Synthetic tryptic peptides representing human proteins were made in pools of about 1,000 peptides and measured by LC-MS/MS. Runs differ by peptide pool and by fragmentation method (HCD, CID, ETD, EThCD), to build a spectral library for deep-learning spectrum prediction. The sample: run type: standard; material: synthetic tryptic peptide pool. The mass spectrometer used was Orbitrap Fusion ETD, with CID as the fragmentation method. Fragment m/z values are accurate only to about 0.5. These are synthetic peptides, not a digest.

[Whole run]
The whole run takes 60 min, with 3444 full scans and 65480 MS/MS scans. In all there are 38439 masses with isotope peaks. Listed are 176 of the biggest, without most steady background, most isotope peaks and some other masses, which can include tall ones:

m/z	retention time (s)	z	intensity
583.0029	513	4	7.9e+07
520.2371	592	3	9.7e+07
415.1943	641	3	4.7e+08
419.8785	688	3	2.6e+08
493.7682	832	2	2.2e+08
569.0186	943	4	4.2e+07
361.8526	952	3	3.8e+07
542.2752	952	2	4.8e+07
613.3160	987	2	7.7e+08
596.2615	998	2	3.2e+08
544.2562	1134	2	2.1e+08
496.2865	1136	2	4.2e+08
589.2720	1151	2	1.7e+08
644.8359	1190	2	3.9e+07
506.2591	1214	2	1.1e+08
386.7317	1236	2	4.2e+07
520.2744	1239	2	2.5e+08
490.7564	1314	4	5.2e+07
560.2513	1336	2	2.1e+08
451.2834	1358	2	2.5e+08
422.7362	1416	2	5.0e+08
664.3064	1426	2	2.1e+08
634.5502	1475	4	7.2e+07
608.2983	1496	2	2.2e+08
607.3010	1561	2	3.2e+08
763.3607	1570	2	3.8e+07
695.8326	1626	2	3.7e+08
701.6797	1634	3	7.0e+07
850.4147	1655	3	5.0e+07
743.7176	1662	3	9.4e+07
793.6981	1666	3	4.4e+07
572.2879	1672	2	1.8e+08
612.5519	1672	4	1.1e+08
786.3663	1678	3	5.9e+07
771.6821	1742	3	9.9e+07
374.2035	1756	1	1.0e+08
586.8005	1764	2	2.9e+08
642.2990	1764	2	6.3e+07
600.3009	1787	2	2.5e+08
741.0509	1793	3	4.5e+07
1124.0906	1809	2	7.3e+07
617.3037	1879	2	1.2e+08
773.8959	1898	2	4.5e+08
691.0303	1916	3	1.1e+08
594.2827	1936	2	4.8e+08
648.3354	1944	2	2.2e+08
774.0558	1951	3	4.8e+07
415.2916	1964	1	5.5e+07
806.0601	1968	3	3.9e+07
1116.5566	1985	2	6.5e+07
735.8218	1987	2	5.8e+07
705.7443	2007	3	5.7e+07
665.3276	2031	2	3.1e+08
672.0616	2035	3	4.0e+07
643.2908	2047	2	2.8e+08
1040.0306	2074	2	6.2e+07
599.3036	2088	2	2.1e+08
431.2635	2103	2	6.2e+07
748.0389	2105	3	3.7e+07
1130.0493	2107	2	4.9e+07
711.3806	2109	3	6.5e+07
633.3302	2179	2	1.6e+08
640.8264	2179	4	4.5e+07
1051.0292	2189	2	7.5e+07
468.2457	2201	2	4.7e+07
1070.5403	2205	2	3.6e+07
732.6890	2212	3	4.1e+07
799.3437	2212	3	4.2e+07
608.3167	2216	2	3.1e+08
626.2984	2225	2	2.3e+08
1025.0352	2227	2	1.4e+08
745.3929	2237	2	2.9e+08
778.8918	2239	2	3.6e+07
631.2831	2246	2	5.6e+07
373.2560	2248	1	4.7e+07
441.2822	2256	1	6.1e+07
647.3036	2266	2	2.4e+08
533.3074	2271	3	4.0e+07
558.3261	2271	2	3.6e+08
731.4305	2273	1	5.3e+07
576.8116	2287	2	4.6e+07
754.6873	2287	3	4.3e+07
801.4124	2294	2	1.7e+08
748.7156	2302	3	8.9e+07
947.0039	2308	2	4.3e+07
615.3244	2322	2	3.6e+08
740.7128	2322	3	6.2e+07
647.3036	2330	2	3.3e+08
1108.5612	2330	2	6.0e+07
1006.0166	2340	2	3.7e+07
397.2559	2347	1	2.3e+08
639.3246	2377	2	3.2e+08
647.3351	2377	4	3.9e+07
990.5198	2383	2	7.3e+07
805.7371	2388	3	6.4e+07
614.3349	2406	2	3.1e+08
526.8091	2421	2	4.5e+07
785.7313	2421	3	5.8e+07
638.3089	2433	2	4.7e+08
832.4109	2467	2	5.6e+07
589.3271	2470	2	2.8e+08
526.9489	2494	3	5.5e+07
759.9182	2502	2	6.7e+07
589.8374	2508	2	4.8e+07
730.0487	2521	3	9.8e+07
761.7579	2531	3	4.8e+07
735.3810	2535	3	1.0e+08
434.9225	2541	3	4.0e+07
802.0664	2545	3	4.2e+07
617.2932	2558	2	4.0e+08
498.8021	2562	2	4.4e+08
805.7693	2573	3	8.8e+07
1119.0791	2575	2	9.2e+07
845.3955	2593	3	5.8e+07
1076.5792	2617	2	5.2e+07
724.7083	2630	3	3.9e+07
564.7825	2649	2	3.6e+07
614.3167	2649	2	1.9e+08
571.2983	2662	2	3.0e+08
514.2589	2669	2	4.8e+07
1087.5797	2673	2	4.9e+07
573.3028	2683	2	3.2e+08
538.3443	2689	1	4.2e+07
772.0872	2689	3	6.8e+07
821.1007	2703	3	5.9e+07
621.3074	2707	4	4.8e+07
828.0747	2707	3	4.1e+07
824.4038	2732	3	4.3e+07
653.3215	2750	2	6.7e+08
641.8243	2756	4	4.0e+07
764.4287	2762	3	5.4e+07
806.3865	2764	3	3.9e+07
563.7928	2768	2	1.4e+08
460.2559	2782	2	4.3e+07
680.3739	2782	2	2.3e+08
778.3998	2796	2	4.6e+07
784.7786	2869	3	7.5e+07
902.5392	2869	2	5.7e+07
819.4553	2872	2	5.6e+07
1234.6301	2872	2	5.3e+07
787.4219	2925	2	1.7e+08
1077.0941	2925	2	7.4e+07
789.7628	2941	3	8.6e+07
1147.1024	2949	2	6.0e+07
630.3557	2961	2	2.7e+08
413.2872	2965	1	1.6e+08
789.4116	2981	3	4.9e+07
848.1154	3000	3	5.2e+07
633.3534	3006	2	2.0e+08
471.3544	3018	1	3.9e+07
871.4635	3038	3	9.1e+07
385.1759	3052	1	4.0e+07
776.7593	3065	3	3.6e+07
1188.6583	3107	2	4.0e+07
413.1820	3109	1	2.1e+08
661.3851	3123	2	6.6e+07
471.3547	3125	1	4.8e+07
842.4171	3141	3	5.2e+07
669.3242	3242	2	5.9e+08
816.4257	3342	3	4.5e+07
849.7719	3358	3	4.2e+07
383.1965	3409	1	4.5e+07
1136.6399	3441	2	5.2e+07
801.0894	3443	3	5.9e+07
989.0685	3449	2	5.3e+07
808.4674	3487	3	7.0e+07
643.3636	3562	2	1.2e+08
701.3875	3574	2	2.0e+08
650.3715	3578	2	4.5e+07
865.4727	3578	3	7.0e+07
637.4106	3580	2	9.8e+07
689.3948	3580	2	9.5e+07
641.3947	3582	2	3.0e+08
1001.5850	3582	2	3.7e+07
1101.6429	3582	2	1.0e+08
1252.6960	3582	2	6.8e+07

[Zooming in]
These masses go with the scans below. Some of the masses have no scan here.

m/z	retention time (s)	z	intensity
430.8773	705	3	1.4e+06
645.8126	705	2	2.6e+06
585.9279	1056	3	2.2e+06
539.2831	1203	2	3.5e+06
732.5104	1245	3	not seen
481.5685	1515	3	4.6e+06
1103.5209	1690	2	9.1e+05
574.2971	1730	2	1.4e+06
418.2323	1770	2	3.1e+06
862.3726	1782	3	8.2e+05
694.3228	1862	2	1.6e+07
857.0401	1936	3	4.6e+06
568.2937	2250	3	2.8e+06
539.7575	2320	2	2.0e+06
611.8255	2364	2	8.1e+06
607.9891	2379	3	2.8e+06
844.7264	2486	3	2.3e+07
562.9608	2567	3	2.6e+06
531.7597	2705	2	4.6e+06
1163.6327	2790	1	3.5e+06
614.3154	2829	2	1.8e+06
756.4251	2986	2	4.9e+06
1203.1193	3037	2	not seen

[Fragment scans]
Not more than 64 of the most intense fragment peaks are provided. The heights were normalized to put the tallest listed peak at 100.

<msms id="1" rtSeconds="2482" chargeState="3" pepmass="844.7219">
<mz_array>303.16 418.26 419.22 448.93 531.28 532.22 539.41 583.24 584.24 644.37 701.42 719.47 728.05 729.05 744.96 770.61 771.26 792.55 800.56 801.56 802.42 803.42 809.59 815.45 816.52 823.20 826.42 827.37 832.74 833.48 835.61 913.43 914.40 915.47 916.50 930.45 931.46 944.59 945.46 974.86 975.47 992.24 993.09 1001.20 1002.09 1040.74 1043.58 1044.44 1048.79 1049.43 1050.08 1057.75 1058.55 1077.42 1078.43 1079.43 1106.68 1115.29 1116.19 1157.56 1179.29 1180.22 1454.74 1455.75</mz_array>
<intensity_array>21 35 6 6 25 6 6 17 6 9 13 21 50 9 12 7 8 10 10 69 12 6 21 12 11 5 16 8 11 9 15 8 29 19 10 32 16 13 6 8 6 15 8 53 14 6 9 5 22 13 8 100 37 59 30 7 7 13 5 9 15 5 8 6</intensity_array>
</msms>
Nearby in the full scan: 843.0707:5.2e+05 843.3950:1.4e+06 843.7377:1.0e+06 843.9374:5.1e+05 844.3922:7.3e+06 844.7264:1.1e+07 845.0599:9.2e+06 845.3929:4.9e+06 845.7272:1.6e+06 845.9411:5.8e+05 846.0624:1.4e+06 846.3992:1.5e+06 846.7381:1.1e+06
Assigned peaks: [(303.16, "y_2+ +QR"), (418.26, "y_3+ +D"), (531.28, "y_4+ +I"), (644.37, "y_5+ +L"), (701.42, "y_6+ +G"), (815.45, "y_7+ +N"), (930.45, "y_8+ +D"), (1043.58, "y_9+ +L"), (1157.56, "y_10+ +N"), (1454.74, "y_13+ +PAE"), (728.05, "y_13++"), (809.59, "y_14++ +Y"), (974.86, "y_17++ +PSF"), (1040.74, "y_18++ +M"), (583.24, "b_5+"), (914.40, "b_8+ +PSF"), (1077.42, "b_9+ +Y"), (539.41, "b_9++"), (744.96, "b_13++"), (801.56, "b_14++ +L"), (944.59, "b_17++ +DNG"), (1001.20, "b_18++ +L"), (1057.75, "b_19++ +I"), (1115.29, "b_20++ +D"), (1179.29, "b_21++ +Q"), (913.43, "y_8-NH3+"), (800.56, "y_14-H2O++"), (792.55, "b_14-H2O++"), (1049.43, "a_9+"), (419.22, "y_3+ M+1"), (532.22, "y_4+ M+1"), (584.24, "b_5+ M+1"), (915.47, "b_8+ M+1"), (931.46, "y_8+ M+1"), (1044.44, "y_9+ M+1"), (1078.43, "b_9+ M+1"), (1455.75, "y_13+ M+1")]
Peptide call: HGEQMPSFYPAENLDNGLIDQR selected as M+1
How sure: highly likely, 90%

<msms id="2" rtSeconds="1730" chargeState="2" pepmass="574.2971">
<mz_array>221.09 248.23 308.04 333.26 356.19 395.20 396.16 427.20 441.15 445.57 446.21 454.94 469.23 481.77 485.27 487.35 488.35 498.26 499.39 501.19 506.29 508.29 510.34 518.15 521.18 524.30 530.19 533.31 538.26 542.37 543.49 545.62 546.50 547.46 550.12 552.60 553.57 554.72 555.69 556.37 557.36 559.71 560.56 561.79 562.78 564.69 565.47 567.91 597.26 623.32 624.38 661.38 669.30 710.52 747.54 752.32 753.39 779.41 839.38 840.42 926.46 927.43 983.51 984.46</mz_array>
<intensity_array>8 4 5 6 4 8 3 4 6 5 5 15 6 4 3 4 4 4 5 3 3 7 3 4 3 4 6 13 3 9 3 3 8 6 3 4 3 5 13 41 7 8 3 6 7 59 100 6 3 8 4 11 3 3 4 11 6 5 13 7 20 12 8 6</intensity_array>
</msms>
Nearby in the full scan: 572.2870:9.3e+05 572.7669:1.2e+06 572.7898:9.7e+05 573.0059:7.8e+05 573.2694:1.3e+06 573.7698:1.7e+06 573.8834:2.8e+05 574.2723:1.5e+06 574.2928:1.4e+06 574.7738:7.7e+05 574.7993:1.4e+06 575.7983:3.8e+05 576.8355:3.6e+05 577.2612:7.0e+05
Assigned peaks: [(333.26, "y_3+ +SVK"), (446.21, "y_4+ +L"), (533.31, "y_5+ +S"), (661.38, "y_6+ +Q"), (487.35, "b_4+"), (356.19, "b_3-H2O+"), (469.23, "b_4-H2O+"), (597.26, "b_5-H2O+"), (983.51, "b_9-H2O+"), (565.47, "prec-H2O++")]
Peptide call: EEDLQSLSVK
How sure: almost certain, 99%

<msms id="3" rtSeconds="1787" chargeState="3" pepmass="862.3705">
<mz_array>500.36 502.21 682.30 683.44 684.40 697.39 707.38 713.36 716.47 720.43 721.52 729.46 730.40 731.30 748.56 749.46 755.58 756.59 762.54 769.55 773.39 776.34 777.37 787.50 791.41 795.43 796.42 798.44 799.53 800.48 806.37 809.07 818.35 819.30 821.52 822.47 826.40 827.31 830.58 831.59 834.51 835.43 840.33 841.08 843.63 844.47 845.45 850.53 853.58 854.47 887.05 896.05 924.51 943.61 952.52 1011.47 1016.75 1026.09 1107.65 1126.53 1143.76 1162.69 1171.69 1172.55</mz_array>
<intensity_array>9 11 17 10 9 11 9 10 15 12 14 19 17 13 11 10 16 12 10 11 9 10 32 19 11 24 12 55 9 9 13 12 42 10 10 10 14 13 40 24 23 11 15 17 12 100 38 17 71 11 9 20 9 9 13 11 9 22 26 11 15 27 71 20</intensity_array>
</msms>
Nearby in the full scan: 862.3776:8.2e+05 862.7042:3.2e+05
Assigned peaks: [(682.30, "y_5+"), (795.43, "y_6+ +L"), (924.51, "y_7+ +E"), (1011.47, "y_8+ +S"), (1126.53, "y_9+ +D"), (729.46, "y_12++ +DSE"), (1143.76, "y_20++"), (896.05, "b_17++"), (952.52, "b_18++ +L"), (1026.09, "b_19++ +M[Oxidation]"), (1107.65, "b_20++ +Y"), (1171.69, "b_21++ +Q"), (777.37, "y_6-H2O+"), (796.42, "y_6+ M+1")]
Peptide call: GLEPEHSFSGSDSEDSELM[Oxidation]YQPK
How sure: almost certain, 99%

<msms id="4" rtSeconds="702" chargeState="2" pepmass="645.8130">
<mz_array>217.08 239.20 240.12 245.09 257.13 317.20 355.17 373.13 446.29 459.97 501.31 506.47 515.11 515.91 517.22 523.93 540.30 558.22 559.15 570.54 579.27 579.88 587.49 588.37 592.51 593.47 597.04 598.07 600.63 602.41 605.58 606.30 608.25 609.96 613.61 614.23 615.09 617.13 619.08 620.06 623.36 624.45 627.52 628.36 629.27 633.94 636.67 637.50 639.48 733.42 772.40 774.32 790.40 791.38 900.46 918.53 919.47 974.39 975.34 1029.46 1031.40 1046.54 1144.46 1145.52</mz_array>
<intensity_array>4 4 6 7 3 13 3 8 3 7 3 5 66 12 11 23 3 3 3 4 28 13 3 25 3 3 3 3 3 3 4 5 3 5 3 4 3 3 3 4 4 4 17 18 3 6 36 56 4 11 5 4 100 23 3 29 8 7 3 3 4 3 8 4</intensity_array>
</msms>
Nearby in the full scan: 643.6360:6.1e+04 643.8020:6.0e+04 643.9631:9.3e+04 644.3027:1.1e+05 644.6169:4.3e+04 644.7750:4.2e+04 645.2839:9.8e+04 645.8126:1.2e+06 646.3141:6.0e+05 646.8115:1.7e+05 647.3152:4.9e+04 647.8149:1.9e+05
Assigned peaks: [(317.20, "y_3+ +GLK"), (446.29, "y_4+ +E"), (517.22, "y_5+ +A"), (733.42, "y_7+ +SE"), (790.40, "y_8+ +G"), (918.53, "y_9+ +K"), (1046.54, "y_10+ +Q"), (523.93, "y_10++"), (588.37, "y_11++ +E"), (245.09, "b_2+ +DE"), (373.13, "b_3+ +Q"), (501.31, "b_4+ +K"), (558.22, "b_5+ +G"), (774.32, "b_7+ +SE"), (974.39, "b_9+ +AE"), (1031.40, "b_10+ +G"), (1144.46, "b_11+ +L"), (628.36, "y_6-H2O+"), (772.40, "y_8-H2O+"), (900.46, "y_9-H2O+"), (1029.46, "y_10-NH3+"), (579.27, "y_11-H2O++"), (355.17, "b_3-H2O+"), (540.30, "b_5-H2O+"), (217.08, "a_2+"), (636.67, "prec-H2O++"), (791.38, "y_8+ M+1"), (919.47, "y_9+ M+1"), (975.34, "b_9+ M+1"), (1145.52, "b_11+ M+1")]
Peptide call: DEQKGSEAEGLK
How sure: almost certain, 99%

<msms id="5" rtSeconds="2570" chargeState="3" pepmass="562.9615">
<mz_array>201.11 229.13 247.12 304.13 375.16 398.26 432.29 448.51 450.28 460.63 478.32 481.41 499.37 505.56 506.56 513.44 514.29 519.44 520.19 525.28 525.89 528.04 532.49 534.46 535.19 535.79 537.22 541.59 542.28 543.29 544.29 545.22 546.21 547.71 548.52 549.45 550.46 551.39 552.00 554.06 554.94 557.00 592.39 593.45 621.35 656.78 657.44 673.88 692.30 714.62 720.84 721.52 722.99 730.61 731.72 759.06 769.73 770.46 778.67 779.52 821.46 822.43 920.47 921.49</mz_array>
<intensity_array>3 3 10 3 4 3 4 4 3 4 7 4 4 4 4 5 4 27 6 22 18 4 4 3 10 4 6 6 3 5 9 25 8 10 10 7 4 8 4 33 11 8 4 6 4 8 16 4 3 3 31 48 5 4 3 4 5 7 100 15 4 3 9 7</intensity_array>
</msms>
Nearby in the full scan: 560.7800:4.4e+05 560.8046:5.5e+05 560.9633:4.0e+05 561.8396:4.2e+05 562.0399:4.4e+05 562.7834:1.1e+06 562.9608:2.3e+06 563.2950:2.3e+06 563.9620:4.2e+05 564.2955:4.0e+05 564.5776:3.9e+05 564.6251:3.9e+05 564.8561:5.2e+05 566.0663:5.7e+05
Assigned peaks: [(247.12, "y_2+ +DL"), (375.16, "y_3+ +Q"), (759.06, "y_13++"), (592.39, "b_6+"), (547.71, "b_10++"), (621.35, "b_11++ +F"), (656.78, "b_12++ +A"), (720.84, "b_13++ +Q"), (778.67, "b_14++ +D"), (519.44, "b_14+++"), (229.13, "y_2-H2O+"), (557.00, "prec-H2O+++")]
Peptide call: VAKPPVMSFHFAQDL
How sure: almost certain, 99%

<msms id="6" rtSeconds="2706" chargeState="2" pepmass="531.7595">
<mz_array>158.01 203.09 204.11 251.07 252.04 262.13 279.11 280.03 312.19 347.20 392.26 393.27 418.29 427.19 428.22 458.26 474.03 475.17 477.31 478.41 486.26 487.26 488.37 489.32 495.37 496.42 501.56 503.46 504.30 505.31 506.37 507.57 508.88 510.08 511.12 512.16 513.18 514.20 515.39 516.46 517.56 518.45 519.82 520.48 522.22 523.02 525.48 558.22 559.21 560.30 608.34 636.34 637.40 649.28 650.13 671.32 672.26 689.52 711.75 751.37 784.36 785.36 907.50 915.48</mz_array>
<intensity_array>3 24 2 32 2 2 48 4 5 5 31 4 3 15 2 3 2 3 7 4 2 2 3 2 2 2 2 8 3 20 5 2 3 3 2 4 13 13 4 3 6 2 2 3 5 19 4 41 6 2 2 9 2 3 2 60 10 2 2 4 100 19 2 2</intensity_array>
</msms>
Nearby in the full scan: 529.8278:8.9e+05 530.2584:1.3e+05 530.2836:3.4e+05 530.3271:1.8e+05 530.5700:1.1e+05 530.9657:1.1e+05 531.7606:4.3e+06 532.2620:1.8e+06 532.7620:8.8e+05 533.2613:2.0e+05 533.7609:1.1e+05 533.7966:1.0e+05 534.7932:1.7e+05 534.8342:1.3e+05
Assigned peaks: [(312.19, "y_3+ +GVH"), (427.19, "y_4+ +D"), (558.22, "y_5+ +M"), (671.32, "y_6+ +L"), (784.36, "y_7+ +I"), (915.48, "y_8+ +M"), (458.26, "y_8++"), (279.11, "b_2+ +FM"), (392.26, "b_3+ +I"), (505.31, "b_4+ +L"), (636.34, "b_5+ +M"), (751.37, "b_6+ +D"), (907.50, "b_8+ +GV"), (251.07, "a_2+"), (477.31, "a_4+"), (608.34, "a_5+"), (523.02, "prec-H2O++"), (393.27, "b_3+ M+1"), (428.22, "y_4+ M+1"), (506.37, "b_4+ M+1"), (559.21, "y_5+ M+1"), (637.40, "b_5+ M+1"), (672.26, "y_6+ M+1"), (785.36, "y_7+ M+1")]
Peptide call: FMILMDGVH
How sure: almost certain, 99%

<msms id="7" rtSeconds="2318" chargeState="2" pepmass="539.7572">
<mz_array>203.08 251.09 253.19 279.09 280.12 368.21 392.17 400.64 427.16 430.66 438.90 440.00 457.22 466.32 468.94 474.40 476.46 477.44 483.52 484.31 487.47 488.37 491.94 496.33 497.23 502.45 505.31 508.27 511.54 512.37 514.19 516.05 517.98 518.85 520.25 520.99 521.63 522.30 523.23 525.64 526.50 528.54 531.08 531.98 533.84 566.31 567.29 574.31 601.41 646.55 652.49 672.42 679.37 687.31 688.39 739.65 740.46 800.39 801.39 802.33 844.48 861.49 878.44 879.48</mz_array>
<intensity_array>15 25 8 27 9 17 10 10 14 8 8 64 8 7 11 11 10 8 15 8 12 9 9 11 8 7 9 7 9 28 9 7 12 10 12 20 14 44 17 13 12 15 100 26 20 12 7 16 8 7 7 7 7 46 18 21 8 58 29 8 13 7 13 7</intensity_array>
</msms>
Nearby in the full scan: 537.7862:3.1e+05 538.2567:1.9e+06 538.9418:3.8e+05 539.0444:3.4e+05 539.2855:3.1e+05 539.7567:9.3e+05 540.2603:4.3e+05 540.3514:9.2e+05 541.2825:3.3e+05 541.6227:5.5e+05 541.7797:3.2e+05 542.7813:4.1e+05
Relative to scan 6, the neutral mass is about 16.00 Da heavier. The peaks in common include that scan's b_2+, b_3+, b_4+ and y_4+. Shifted by that mass, divided by the ion's charge: scan 6's y_5+ to 574.31, y_6+ to 687.31, y_7+ to 800.39, y_8++ to 466.32.
Assigned peaks: [(427.16, "y_4+"), (574.31, "y_5+ +M[Oxidation]"), (687.31, "y_6+ +L"), (800.39, "y_7+ +I"), (466.32, "y_8++ +M"), (279.09, "b_2+ +FM"), (392.17, "b_3+ +I"), (505.31, "b_4+ +L"), (457.22, "y_8-H2O++"), (251.09, "a_2+"), (531.08, "prec-H2O++"), (688.39, "y_6+ M+1"), (801.39, "y_7+ M+1")]
Peptide call: FMILM[Oxidation]DGVH
How sure: almost certain, 99%

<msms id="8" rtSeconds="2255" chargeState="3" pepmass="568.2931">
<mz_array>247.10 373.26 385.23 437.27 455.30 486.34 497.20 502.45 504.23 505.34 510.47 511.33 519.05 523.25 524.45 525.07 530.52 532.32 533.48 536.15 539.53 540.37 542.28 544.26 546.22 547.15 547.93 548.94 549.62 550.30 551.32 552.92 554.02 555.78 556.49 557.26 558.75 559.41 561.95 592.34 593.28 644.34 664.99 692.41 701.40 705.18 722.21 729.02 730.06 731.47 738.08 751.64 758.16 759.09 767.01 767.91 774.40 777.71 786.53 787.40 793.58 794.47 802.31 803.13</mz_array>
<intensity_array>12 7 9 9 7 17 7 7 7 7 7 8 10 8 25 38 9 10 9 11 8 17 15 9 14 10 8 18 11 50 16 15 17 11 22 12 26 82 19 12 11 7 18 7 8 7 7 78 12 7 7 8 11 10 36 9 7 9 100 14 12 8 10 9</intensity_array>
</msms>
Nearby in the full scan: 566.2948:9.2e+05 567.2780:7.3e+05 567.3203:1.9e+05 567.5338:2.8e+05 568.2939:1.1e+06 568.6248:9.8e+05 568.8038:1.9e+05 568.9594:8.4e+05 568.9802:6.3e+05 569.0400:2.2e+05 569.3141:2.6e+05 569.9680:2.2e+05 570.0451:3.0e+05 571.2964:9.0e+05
Compared with scan 5, this peptide measures about 15.99 Da heavier. The peaks in common include scan 5's b_6+ and y_2+. Shifted by that mass, divided by the ion's charge: scan 5's b_10++ to 555.78, b_12++ to 664.99, b_13++ to 729.02, b_14++ to 786.53, y_13++ to 767.01.
Assigned peaks: [(247.10, "y_2+ +DL"), (767.01, "y_13++"), (802.31, "y_14++ +A"), (592.34, "b_6+"), (555.78, "b_10++"), (664.99, "b_12++ +FA"), (729.02, "b_13++ +Q"), (786.53, "b_14++ +D")]
Peptide call: VAKPPVM[Oxidation]SFHFAQDL
How sure: almost certain, 99%

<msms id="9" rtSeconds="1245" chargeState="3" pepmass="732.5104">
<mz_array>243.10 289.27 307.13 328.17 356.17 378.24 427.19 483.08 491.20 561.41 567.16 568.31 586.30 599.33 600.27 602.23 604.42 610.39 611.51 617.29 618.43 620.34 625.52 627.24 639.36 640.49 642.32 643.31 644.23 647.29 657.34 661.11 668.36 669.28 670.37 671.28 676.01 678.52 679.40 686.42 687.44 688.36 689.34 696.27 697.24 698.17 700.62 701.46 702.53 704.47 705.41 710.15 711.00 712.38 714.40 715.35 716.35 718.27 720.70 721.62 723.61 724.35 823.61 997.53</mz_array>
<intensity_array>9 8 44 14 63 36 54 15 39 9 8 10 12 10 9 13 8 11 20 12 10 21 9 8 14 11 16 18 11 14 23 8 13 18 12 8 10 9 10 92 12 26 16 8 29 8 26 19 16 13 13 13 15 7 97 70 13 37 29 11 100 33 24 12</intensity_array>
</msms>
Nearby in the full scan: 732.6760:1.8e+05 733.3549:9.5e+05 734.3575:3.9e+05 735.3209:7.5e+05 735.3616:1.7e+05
Assigned peaks: no assignments
Peptide call: not identified

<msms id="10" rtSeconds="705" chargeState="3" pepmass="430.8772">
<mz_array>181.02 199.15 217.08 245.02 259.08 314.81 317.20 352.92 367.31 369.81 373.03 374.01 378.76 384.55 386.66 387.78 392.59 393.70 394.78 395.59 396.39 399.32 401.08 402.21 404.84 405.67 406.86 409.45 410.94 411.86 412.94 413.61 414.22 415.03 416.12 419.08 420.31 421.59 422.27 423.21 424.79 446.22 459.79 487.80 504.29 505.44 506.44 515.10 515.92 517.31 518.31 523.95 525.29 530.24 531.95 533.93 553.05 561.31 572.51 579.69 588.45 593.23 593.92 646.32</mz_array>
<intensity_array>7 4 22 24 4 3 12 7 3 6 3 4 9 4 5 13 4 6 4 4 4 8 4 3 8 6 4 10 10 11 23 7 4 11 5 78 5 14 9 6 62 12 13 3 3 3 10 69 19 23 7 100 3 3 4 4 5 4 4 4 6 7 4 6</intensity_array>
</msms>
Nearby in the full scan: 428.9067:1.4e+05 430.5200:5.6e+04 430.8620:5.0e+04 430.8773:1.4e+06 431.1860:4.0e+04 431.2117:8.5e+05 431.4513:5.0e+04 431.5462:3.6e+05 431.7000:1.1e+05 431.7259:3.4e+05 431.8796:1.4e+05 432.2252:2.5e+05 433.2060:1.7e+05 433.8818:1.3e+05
Same neutral mass as scan 4, at another charge and at about the same time. The peaks in common include that scan's b_2+, b_3+, y_3+, y_4+, y_5+ and y_10++.
Assigned peaks: [(317.20, "y_3+ +GLK"), (446.22, "y_4+ +E"), (517.31, "y_5+ +A"), (646.32, "y_6+ +E"), (459.79, "y_9++ +KGS"), (523.95, "y_10++ +Q"), (245.02, "b_2+ +DE"), (373.03, "b_3+ +Q"), (387.78, "b_7++"), (378.76, "b_7-H2O++"), (217.08, "a_2+"), (424.79, "prec-H2O+++"), (518.31, "y_5+ M+1")]
Peptide call: DEQKGSEAEGLK
How sure: almost certain, 99%

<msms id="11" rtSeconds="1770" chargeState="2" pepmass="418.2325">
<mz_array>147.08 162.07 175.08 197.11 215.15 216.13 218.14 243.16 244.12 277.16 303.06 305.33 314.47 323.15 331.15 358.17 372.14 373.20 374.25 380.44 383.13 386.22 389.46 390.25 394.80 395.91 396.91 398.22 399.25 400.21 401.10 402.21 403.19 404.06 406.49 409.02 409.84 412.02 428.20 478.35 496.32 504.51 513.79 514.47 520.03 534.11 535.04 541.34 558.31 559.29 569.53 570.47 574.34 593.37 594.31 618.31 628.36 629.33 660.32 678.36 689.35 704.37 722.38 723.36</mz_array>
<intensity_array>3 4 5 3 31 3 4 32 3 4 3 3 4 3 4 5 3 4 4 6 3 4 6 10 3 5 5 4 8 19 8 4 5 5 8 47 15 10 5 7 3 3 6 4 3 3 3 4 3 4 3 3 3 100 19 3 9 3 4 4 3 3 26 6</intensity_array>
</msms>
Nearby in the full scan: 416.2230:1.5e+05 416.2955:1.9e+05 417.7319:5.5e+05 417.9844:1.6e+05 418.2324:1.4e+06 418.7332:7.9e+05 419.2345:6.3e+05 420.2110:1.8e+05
Assigned peaks: [(147.08, "y_1+ +K"), (218.14, "y_2+ +A"), (478.35, "y_4+ +FI"), (593.37, "y_5+ +D"), (722.38, "y_6+ +E"), (243.16, "b_2+ +LE"), (358.17, "b_3+ +D"), (618.31, "b_5+ +FI"), (689.35, "b_6+ +A"), (704.37, "y_6-H2O+"), (215.15, "a_2+"), (409.02, "prec-H2O++"), (594.31, "y_5+ M+1"), (723.36, "y_6+ M+1")]
Peptide call: LEDFIAK
How sure: almost certain, 99%

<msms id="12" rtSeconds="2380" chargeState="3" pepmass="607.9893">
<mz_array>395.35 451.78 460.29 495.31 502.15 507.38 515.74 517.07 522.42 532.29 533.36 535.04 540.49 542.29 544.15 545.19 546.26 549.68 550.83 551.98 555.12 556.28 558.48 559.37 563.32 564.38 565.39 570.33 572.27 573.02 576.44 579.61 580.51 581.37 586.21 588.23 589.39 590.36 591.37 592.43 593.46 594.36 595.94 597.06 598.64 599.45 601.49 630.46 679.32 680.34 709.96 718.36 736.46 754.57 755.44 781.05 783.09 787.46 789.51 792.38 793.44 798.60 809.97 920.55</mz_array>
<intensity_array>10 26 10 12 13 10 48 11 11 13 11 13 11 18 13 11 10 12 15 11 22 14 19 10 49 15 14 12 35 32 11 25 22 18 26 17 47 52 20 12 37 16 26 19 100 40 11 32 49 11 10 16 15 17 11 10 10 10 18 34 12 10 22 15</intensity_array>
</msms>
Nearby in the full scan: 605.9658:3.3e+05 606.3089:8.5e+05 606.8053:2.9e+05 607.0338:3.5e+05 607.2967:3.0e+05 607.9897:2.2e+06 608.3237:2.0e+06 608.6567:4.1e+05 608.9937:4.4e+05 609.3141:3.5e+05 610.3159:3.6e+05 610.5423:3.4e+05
Assigned peaks: [(532.29, "y_5+"), (679.32, "y_6+ +F"), (792.38, "y_7+ +L"), (920.55, "y_8+ +Q"), (630.46, "y_11++ +PEL"), (563.32, "b_5+"), (789.51, "b_7+ +PE"), (395.35, "b_7++"), (515.74, "b_9++ +LQ"), (572.27, "b_10++ +L"), (709.96, "b_12++ +FQ"), (809.97, "b_14++ +AE"), (451.78, "b_8++ or y_8-H2O++"), (564.38, "b_5+ M+1"), (680.34, "y_6+ M+1"), (793.44, "y_7+ M+1")]
Peptide call: PQSHLPELQLFQAEGK
How sure: almost certain, 99%

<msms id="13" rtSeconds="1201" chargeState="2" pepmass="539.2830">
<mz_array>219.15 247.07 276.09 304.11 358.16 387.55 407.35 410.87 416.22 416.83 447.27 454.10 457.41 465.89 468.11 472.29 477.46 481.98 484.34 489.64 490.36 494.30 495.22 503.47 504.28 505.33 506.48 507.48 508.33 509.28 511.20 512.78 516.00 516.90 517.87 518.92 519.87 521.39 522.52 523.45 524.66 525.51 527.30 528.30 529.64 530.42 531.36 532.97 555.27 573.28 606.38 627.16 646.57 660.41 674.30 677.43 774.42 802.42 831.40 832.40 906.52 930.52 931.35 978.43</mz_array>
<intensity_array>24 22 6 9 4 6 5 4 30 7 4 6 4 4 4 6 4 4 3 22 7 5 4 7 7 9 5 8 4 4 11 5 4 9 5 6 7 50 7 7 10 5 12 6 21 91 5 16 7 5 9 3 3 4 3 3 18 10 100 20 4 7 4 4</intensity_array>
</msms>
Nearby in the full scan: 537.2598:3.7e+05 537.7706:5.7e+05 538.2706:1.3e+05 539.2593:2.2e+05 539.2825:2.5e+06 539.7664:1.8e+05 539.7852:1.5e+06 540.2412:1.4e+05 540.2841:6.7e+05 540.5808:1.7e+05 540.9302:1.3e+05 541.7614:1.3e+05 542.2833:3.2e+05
Assigned peaks: [(505.33, "y_4+"), (606.38, "y_5+ +T"), (677.43, "y_6+ +A"), (774.42, "y_7+ +P"), (831.40, "y_8+ +G"), (416.22, "y_8++"), (978.43, "y_9+ +F"), (489.64, "y_9++"), (247.07, "b_2+ +VF"), (304.11, "b_3+ +G"), (472.29, "b_5+ +PA"), (573.28, "b_6+ +T"), (674.30, "b_7+ +T"), (802.42, "b_8+ +Q"), (930.52, "b_9+ +K"), (660.41, "y_6-NH3+"), (555.27, "b_6-H2O+"), (219.15, "a_2+"), (530.42, "prec-H2O++"), (832.40, "y_8+ M+1"), (931.35, "b_9+ M+1")]
Peptide call: VFGPATTQKE
How sure: almost certain, 99%

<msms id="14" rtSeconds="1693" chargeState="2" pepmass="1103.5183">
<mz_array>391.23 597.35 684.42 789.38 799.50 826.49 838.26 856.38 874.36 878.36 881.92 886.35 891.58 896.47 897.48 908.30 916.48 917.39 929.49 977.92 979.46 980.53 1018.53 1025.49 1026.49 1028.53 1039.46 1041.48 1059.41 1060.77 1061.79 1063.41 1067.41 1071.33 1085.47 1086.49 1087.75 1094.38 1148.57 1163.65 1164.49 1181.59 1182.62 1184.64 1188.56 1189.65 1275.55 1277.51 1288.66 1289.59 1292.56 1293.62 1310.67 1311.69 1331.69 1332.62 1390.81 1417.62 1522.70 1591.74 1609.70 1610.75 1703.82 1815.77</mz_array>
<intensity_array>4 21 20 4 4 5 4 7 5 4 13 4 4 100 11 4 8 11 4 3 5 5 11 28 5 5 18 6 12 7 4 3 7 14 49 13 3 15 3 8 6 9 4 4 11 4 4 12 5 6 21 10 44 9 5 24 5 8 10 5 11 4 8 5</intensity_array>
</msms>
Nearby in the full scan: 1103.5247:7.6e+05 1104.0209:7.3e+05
Assigned peaks: [(597.35, "y_5+"), (684.42, "y_6+ +S"), (799.50, "y_7+ +D"), (896.47, "y_8+ +P"), (1025.49, "y_9+ +E"), (1188.56, "y_10+ +Y"), (1289.59, "y_11+ +T"), (1417.62, "y_12+ +Q"), (1703.82, "y_15+ +GTQ"), (916.48, "y_16++ +Q"), (980.53, "y_17++ +Q"), (789.38, "b_7+"), (917.39, "b_8+ +Q"), (1018.53, "b_9+ +T"), (1181.59, "b_10+ +Y"), (1310.67, "b_11+ +E"), (1522.70, "b_13+ +PD"), (1609.70, "b_14+ +S"), (878.36, "y_8-H2O+"), (1163.65, "b_10-H2O+"), (1292.56, "b_11-H2O+"), (1591.74, "b_14-H2O+"), (1094.38, "prec-H2O++"), (897.48, "y_8+ M+1"), (1026.49, "y_9+ M+1"), (1182.62, "b_10+ M+1"), (1189.65, "y_10+ M+1"), (1311.69, "b_11+ M+1"), (1610.75, "b_14+ M+1")]
Peptide call: VFQQGTQQTYEPDSPPEVR
How sure: highly likely, 90%

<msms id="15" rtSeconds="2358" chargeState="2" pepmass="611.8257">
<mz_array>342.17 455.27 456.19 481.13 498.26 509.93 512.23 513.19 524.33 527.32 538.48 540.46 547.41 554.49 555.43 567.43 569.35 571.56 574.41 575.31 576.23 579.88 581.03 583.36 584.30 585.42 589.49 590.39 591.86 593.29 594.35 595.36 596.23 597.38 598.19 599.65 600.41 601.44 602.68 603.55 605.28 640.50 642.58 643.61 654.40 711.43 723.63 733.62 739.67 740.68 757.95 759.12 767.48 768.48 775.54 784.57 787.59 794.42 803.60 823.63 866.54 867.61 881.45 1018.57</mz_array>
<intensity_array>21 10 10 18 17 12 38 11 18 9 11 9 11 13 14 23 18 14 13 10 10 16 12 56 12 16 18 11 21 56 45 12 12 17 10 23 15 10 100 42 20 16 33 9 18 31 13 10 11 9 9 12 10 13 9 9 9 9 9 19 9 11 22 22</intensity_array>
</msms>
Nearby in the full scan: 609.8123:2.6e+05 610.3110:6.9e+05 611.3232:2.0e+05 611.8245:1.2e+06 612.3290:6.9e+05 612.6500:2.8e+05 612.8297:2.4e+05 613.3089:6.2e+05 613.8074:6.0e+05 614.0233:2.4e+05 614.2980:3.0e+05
Assigned peaks: [(342.17, "y_3+ +HDA"), (455.27, "y_4+ +L"), (512.23, "y_5+ +G"), (583.36, "y_6+ +A"), (654.40, "y_7+ +A"), (767.48, "y_8+ +L"), (456.19, "b_5+"), (569.35, "b_6+ +L"), (711.43, "b_8+ +AA"), (768.48, "b_9+ +G"), (881.45, "b_10+ +L"), (1018.57, "b_11+ +H"), (602.68, "prec-H2O++"), (513.19, "y_5+ M+1"), (584.30, "y_6+ M+1")]
Peptide call: ALEAALAAGLHDA
How sure: almost certain, 99%

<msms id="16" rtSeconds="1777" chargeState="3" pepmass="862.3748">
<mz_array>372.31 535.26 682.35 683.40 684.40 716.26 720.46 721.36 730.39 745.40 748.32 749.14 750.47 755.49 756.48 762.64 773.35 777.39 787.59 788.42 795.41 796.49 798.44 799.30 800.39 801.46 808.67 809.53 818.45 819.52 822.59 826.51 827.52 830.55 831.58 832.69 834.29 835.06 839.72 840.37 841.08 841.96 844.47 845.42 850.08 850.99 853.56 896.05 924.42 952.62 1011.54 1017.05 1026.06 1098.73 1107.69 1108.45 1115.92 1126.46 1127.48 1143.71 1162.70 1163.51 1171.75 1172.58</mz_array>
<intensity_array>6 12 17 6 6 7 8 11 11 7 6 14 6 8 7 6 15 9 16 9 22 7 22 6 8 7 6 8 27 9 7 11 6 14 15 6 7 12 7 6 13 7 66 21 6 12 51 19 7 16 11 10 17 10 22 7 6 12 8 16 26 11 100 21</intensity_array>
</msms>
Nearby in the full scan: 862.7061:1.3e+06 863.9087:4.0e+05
The same precursor as scan 3 and at about the same time. The peaks in common include scan 3's b_20++, b_21++, y_5+, y_6+, y_7+, y_8+, y_9+ and y_20++.
Assigned peaks: [(372.31, "y_3+ +QPK"), (535.26, "y_4+ +Y"), (682.35, "y_5+ +M[Oxidation]"), (795.41, "y_6+ +L"), (924.42, "y_7+ +E"), (1011.54, "y_8+ +S"), (1126.46, "y_9+ +D"), (844.47, "y_15++"), (1143.71, "y_20++"), (750.47, "b_7+"), (831.58, "b_16++"), (896.05, "b_17++ +E"), (952.62, "b_18++ +L"), (1026.06, "b_19++ +M[Oxidation]"), (1107.69, "b_20++ +Y"), (1171.75, "b_21++ +Q"), (777.39, "y_6-H2O+"), (1017.05, "b_19-H2O++"), (1162.70, "b_21-H2O++"), (730.39, "b_14++ or y_19+++"), (683.40, "y_5+ M+1"), (796.49, "y_6+ M+1"), (1127.48, "y_9+ M+1")]
Peptide call: GLEPEHSFSGSDSEDSELM[Oxidation]YQPK
How sure: almost certain, 99%

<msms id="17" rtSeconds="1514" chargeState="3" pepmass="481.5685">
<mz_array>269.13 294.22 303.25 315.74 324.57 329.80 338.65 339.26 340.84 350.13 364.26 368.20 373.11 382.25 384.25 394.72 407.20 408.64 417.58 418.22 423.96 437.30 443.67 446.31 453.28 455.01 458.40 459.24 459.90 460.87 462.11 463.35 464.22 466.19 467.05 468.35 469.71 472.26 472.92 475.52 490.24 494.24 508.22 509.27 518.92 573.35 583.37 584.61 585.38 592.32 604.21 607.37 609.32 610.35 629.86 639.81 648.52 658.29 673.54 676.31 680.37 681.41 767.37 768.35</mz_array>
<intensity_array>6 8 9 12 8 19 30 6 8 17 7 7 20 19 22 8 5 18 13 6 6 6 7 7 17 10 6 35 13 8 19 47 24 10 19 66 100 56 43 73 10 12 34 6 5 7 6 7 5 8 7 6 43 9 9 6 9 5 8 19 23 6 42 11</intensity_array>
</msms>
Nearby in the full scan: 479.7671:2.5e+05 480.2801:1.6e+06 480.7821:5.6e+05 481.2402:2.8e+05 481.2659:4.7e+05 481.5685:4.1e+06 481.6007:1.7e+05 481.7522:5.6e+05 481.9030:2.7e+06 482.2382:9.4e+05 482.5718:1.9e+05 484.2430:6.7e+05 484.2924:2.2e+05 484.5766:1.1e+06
Assigned peaks: [(494.24, "y_4+"), (609.32, "y_5+ +D"), (680.37, "y_6+ +A"), (767.37, "y_7+ +S"), (384.25, "y_7++"), (468.35, "y_9++ +PA"), (673.54, "y_13++"), (350.13, "b_3+ +PDH"), (508.22, "b_5+ +GT"), (303.25, "b_6++ +P"), (676.31, "b_7+ +A"), (338.65, "b_7++"), (382.25, "b_8++ +S"), (490.24, "b_5-H2O+"), (658.29, "b_7-H2O+"), (329.80, "b_7-H2O++"), (408.64, "b_9-H2O++"), (466.19, "b_10-H2O++"), (592.32, "b_12++ or y_5-NH3+"), (509.27, "b_5+ M+1"), (610.35, "y_5+ M+1"), (681.41, "y_6+ M+1"), (768.35, "y_7+ M+1")]
Peptide call: PDHGTPASADSFIK
How sure: almost certain, 99%

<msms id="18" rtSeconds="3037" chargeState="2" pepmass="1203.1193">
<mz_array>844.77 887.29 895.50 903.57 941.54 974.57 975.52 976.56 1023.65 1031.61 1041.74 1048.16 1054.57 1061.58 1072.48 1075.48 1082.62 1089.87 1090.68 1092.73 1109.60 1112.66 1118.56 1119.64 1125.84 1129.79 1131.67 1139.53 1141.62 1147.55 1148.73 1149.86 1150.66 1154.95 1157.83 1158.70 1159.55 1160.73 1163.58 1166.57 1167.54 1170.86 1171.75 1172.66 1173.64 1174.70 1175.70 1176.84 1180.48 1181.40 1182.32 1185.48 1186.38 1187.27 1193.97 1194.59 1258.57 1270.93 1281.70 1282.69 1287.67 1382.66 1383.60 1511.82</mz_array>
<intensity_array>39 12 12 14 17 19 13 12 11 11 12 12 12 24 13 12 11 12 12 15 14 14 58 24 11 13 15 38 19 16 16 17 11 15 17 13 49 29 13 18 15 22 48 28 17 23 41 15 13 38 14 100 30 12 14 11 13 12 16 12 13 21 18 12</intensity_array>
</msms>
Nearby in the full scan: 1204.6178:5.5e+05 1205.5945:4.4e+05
Assigned peaks: [(903.57, "y_8+"), (974.57, "y_9+ +A"), (1061.58, "y_10+ +S"), (1118.56, "y_11+ +G"), (1281.70, "y_12+ +Y"), (1382.66, "y_13+ +T"), (1082.62, "y_19++"), (895.50, "b_7+"), (1023.65, "b_8+ +Q"), (1287.67, "b_10+ +TY"), (975.52, "y_9+ M+1"), (1119.64, "y_11+ M+1"), (1282.69, "y_12+ M+1"), (1383.60, "y_13+ M+1")]
Peptide call: IQITYYLQTYGSATQDLIGEK
How sure: highly likely, 90%

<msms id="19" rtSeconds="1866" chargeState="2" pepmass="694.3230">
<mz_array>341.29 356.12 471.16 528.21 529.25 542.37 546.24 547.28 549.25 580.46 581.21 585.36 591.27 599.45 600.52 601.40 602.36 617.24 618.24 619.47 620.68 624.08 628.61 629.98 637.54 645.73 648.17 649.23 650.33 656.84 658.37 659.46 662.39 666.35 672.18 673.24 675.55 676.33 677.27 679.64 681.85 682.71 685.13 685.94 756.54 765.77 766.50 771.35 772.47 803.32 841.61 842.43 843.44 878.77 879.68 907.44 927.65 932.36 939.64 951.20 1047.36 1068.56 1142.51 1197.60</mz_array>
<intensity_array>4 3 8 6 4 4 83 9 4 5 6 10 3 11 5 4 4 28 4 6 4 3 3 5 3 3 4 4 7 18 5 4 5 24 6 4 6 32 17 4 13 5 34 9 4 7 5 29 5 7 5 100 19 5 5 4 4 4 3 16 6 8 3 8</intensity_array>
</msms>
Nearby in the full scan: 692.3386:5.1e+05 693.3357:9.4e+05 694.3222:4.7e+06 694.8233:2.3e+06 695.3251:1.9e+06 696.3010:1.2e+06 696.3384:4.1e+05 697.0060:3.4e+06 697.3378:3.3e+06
Assigned peaks: [(546.24, "y_5+"), (617.24, "y_6+ +A"), (803.32, "y_7+ +W"), (932.36, "y_8+ +E"), (1047.36, "y_9+ +D"), (341.29, "b_3+ +KVI"), (585.36, "b_5+ +DE"), (771.35, "b_6+ +W"), (842.43, "b_7+ +A"), (939.64, "b_8+ +P"), (1068.56, "b_9+ +E"), (1197.60, "b_10+ +E"), (599.45, "b_10++"), (656.84, "b_11++ +D"), (528.21, "y_5-H2O+"), (1142.51, "y_10-H2O+"), (685.13, "prec-H2O++"), (547.28, "y_5+ M+1"), (618.24, "y_6+ M+1"), (772.47, "b_6+ M+1"), (843.44, "b_7+ M+1")]
Peptide call: KVIDEWAPEEDG
How sure: almost certain, 99%

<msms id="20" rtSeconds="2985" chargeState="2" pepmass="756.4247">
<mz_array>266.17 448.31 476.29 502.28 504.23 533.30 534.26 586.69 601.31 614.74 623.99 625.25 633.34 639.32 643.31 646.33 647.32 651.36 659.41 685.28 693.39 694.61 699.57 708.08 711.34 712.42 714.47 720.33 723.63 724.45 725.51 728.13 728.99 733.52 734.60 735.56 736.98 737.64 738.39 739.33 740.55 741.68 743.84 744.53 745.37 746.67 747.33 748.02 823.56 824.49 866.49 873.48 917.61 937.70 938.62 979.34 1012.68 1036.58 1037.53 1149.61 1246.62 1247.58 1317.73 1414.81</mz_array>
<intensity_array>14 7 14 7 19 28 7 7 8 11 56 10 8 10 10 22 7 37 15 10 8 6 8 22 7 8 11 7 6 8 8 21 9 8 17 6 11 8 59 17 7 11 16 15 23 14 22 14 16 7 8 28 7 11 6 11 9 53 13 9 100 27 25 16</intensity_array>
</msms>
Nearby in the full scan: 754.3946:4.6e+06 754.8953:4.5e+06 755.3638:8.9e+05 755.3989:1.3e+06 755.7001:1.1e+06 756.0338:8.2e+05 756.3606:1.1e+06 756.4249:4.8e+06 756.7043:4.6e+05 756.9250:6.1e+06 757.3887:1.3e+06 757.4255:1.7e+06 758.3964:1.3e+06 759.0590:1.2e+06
Assigned peaks: [(533.30, "y_5+"), (646.33, "y_6+ +L"), (745.37, "y_7+ +V"), (873.48, "y_8+ +Q"), (1036.58, "y_9+ +Y"), (1149.61, "y_10+ +I"), (1246.62, "y_11+ +P"), (623.99, "y_11++"), (1317.73, "y_12+ +A"), (659.41, "y_12++"), (1414.81, "y_13+ +P"), (708.08, "y_13++"), (266.17, "b_3+ +PPA"), (639.32, "b_6+ +PIY"), (866.49, "b_8+ +QV"), (448.31, "a_5+"), (476.29, "y_4+ or b_5+"), (747.33, "prec-H2O++"), (534.26, "y_5+ M+1"), (647.32, "y_6+ M+1"), (1037.53, "y_9+ M+1"), (1247.58, "y_11+ M+1")]
Peptide call: PPAPIYQVLGFGPR
How sure: almost certain, 99%

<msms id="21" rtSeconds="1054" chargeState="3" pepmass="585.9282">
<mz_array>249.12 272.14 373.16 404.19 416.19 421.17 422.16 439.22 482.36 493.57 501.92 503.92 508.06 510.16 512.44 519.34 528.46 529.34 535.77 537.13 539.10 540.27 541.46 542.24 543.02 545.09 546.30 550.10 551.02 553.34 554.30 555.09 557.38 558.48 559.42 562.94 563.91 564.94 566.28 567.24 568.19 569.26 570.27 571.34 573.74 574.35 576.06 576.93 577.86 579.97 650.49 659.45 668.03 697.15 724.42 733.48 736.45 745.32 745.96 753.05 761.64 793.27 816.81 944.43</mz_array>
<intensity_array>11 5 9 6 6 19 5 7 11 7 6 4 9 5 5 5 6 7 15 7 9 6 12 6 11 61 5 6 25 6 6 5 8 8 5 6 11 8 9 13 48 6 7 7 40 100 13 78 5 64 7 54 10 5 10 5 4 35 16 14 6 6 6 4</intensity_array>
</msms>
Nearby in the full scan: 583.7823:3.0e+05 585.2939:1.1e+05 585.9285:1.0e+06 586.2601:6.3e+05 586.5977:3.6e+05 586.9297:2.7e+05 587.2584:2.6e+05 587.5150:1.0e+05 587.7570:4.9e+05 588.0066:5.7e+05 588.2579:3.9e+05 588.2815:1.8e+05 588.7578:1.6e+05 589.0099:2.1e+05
Assigned peaks: [(404.19, "y_4+"), (541.46, "y_5+ +H"), (659.45, "y_12++"), (745.32, "y_14++ +GD"), (543.02, "y_15+++ +H"), (439.22, "b_4+"), (733.48, "b_13++"), (249.12, "b_2-H2O+"), (421.17, "b_4-H2O+"), (668.03, "b_12-H2O++"), (724.42, "b_13-H2O++"), (753.05, "b_14-H2O++"), (482.36, "y_9++ or b_9++"), (551.02, "b_10++ or b_15+++"), (579.97, "prec-H2O+++"), (422.16, "b_4-H2O+ M+1")]
Peptide call: EHGDPQEGLHDHLGQS
How sure: almost certain, 99%

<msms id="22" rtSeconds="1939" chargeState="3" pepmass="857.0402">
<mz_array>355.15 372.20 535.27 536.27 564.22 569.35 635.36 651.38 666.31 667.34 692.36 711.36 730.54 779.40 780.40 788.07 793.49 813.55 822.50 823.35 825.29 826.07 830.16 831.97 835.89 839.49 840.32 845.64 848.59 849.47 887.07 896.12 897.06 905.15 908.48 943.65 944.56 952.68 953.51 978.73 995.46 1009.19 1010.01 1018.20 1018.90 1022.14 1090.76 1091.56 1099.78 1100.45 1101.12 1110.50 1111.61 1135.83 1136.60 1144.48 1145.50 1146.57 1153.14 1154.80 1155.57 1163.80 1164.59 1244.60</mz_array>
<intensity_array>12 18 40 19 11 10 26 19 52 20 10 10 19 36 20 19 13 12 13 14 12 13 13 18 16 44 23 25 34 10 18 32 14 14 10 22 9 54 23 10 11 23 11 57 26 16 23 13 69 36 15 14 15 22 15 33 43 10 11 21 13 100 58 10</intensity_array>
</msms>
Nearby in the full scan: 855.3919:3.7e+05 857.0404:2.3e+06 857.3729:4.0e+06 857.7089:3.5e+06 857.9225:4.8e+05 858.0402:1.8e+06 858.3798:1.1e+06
Relative to scan 3, the neutral mass is about 15.99 Da lighter. Shared peaks include that scan's b_17++ and b_18++. Shifted by that mass, divided by the ion's charge: scan 3's b_19++ to 1018.20, b_20++ to 1099.78, b_21++ to 1163.80, y_5+ to 666.31, y_6+ to 779.40.
Assigned peaks: [(372.20, "y_3+ +QPK"), (535.27, "y_4+ +Y"), (666.31, "y_5+ +M"), (779.40, "y_6+ +L"), (908.48, "y_7+ +E"), (995.46, "y_8+ +S"), (1110.50, "y_9+ +D"), (793.49, "y_14++"), (1135.83, "y_20++"), (730.54, "b_14++"), (788.07, "b_15++ +D"), (896.12, "b_17++ +SE"), (952.68, "b_18++ +L"), (1018.20, "b_19++ +M"), (1099.78, "b_20++ +Y"), (1163.80, "b_21++ +Q"), (355.15, "y_3-NH3+"), (822.50, "b_16-H2O++"), (887.07, "b_17-H2O++"), (536.27, "y_4+ M+1"), (667.34, "y_5+ M+1"), (780.40, "y_6+ M+1")]
Peptide call: GLEPEHSFSGSDSEDSELMYQPK
How sure: almost certain, 99%

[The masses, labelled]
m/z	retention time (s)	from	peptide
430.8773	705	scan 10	DEQKGSEAEGLK
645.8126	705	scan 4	DEQKGSEAEGLK
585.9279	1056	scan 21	EHGDPQEGLHDHLGQS
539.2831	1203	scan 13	VFGPATTQKE
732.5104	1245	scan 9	no label
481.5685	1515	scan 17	PDHGTPASADSFIK
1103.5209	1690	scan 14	VFQQGTQQTYEPDSPPEVR
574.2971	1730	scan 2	EEDLQSLSVK
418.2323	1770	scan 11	LEDFIAK
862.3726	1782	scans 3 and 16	GLEPEHSFSGSDSEDSELM[Oxidation]YQPK
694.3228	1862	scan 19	KVIDEWAPEEDG
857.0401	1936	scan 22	GLEPEHSFSGSDSEDSELMYQPK
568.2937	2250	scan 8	VAKPPVM[Oxidation]SFHFAQDL
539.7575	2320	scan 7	FMILM[Oxidation]DGVH
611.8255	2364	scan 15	ALEAALAAGLHDA
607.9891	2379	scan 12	PQSHLPELQLFQAEGK
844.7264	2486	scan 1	HGEQMPSFYPAENLDNGLIDQR selected as M+1
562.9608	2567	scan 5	VAKPPVMSFHFAQDL
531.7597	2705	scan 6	FMILMDGVH
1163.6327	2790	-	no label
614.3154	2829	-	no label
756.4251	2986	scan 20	PPAPIYQVLGFGPR
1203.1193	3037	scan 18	IQITYYLQTYGSATQDLIGEK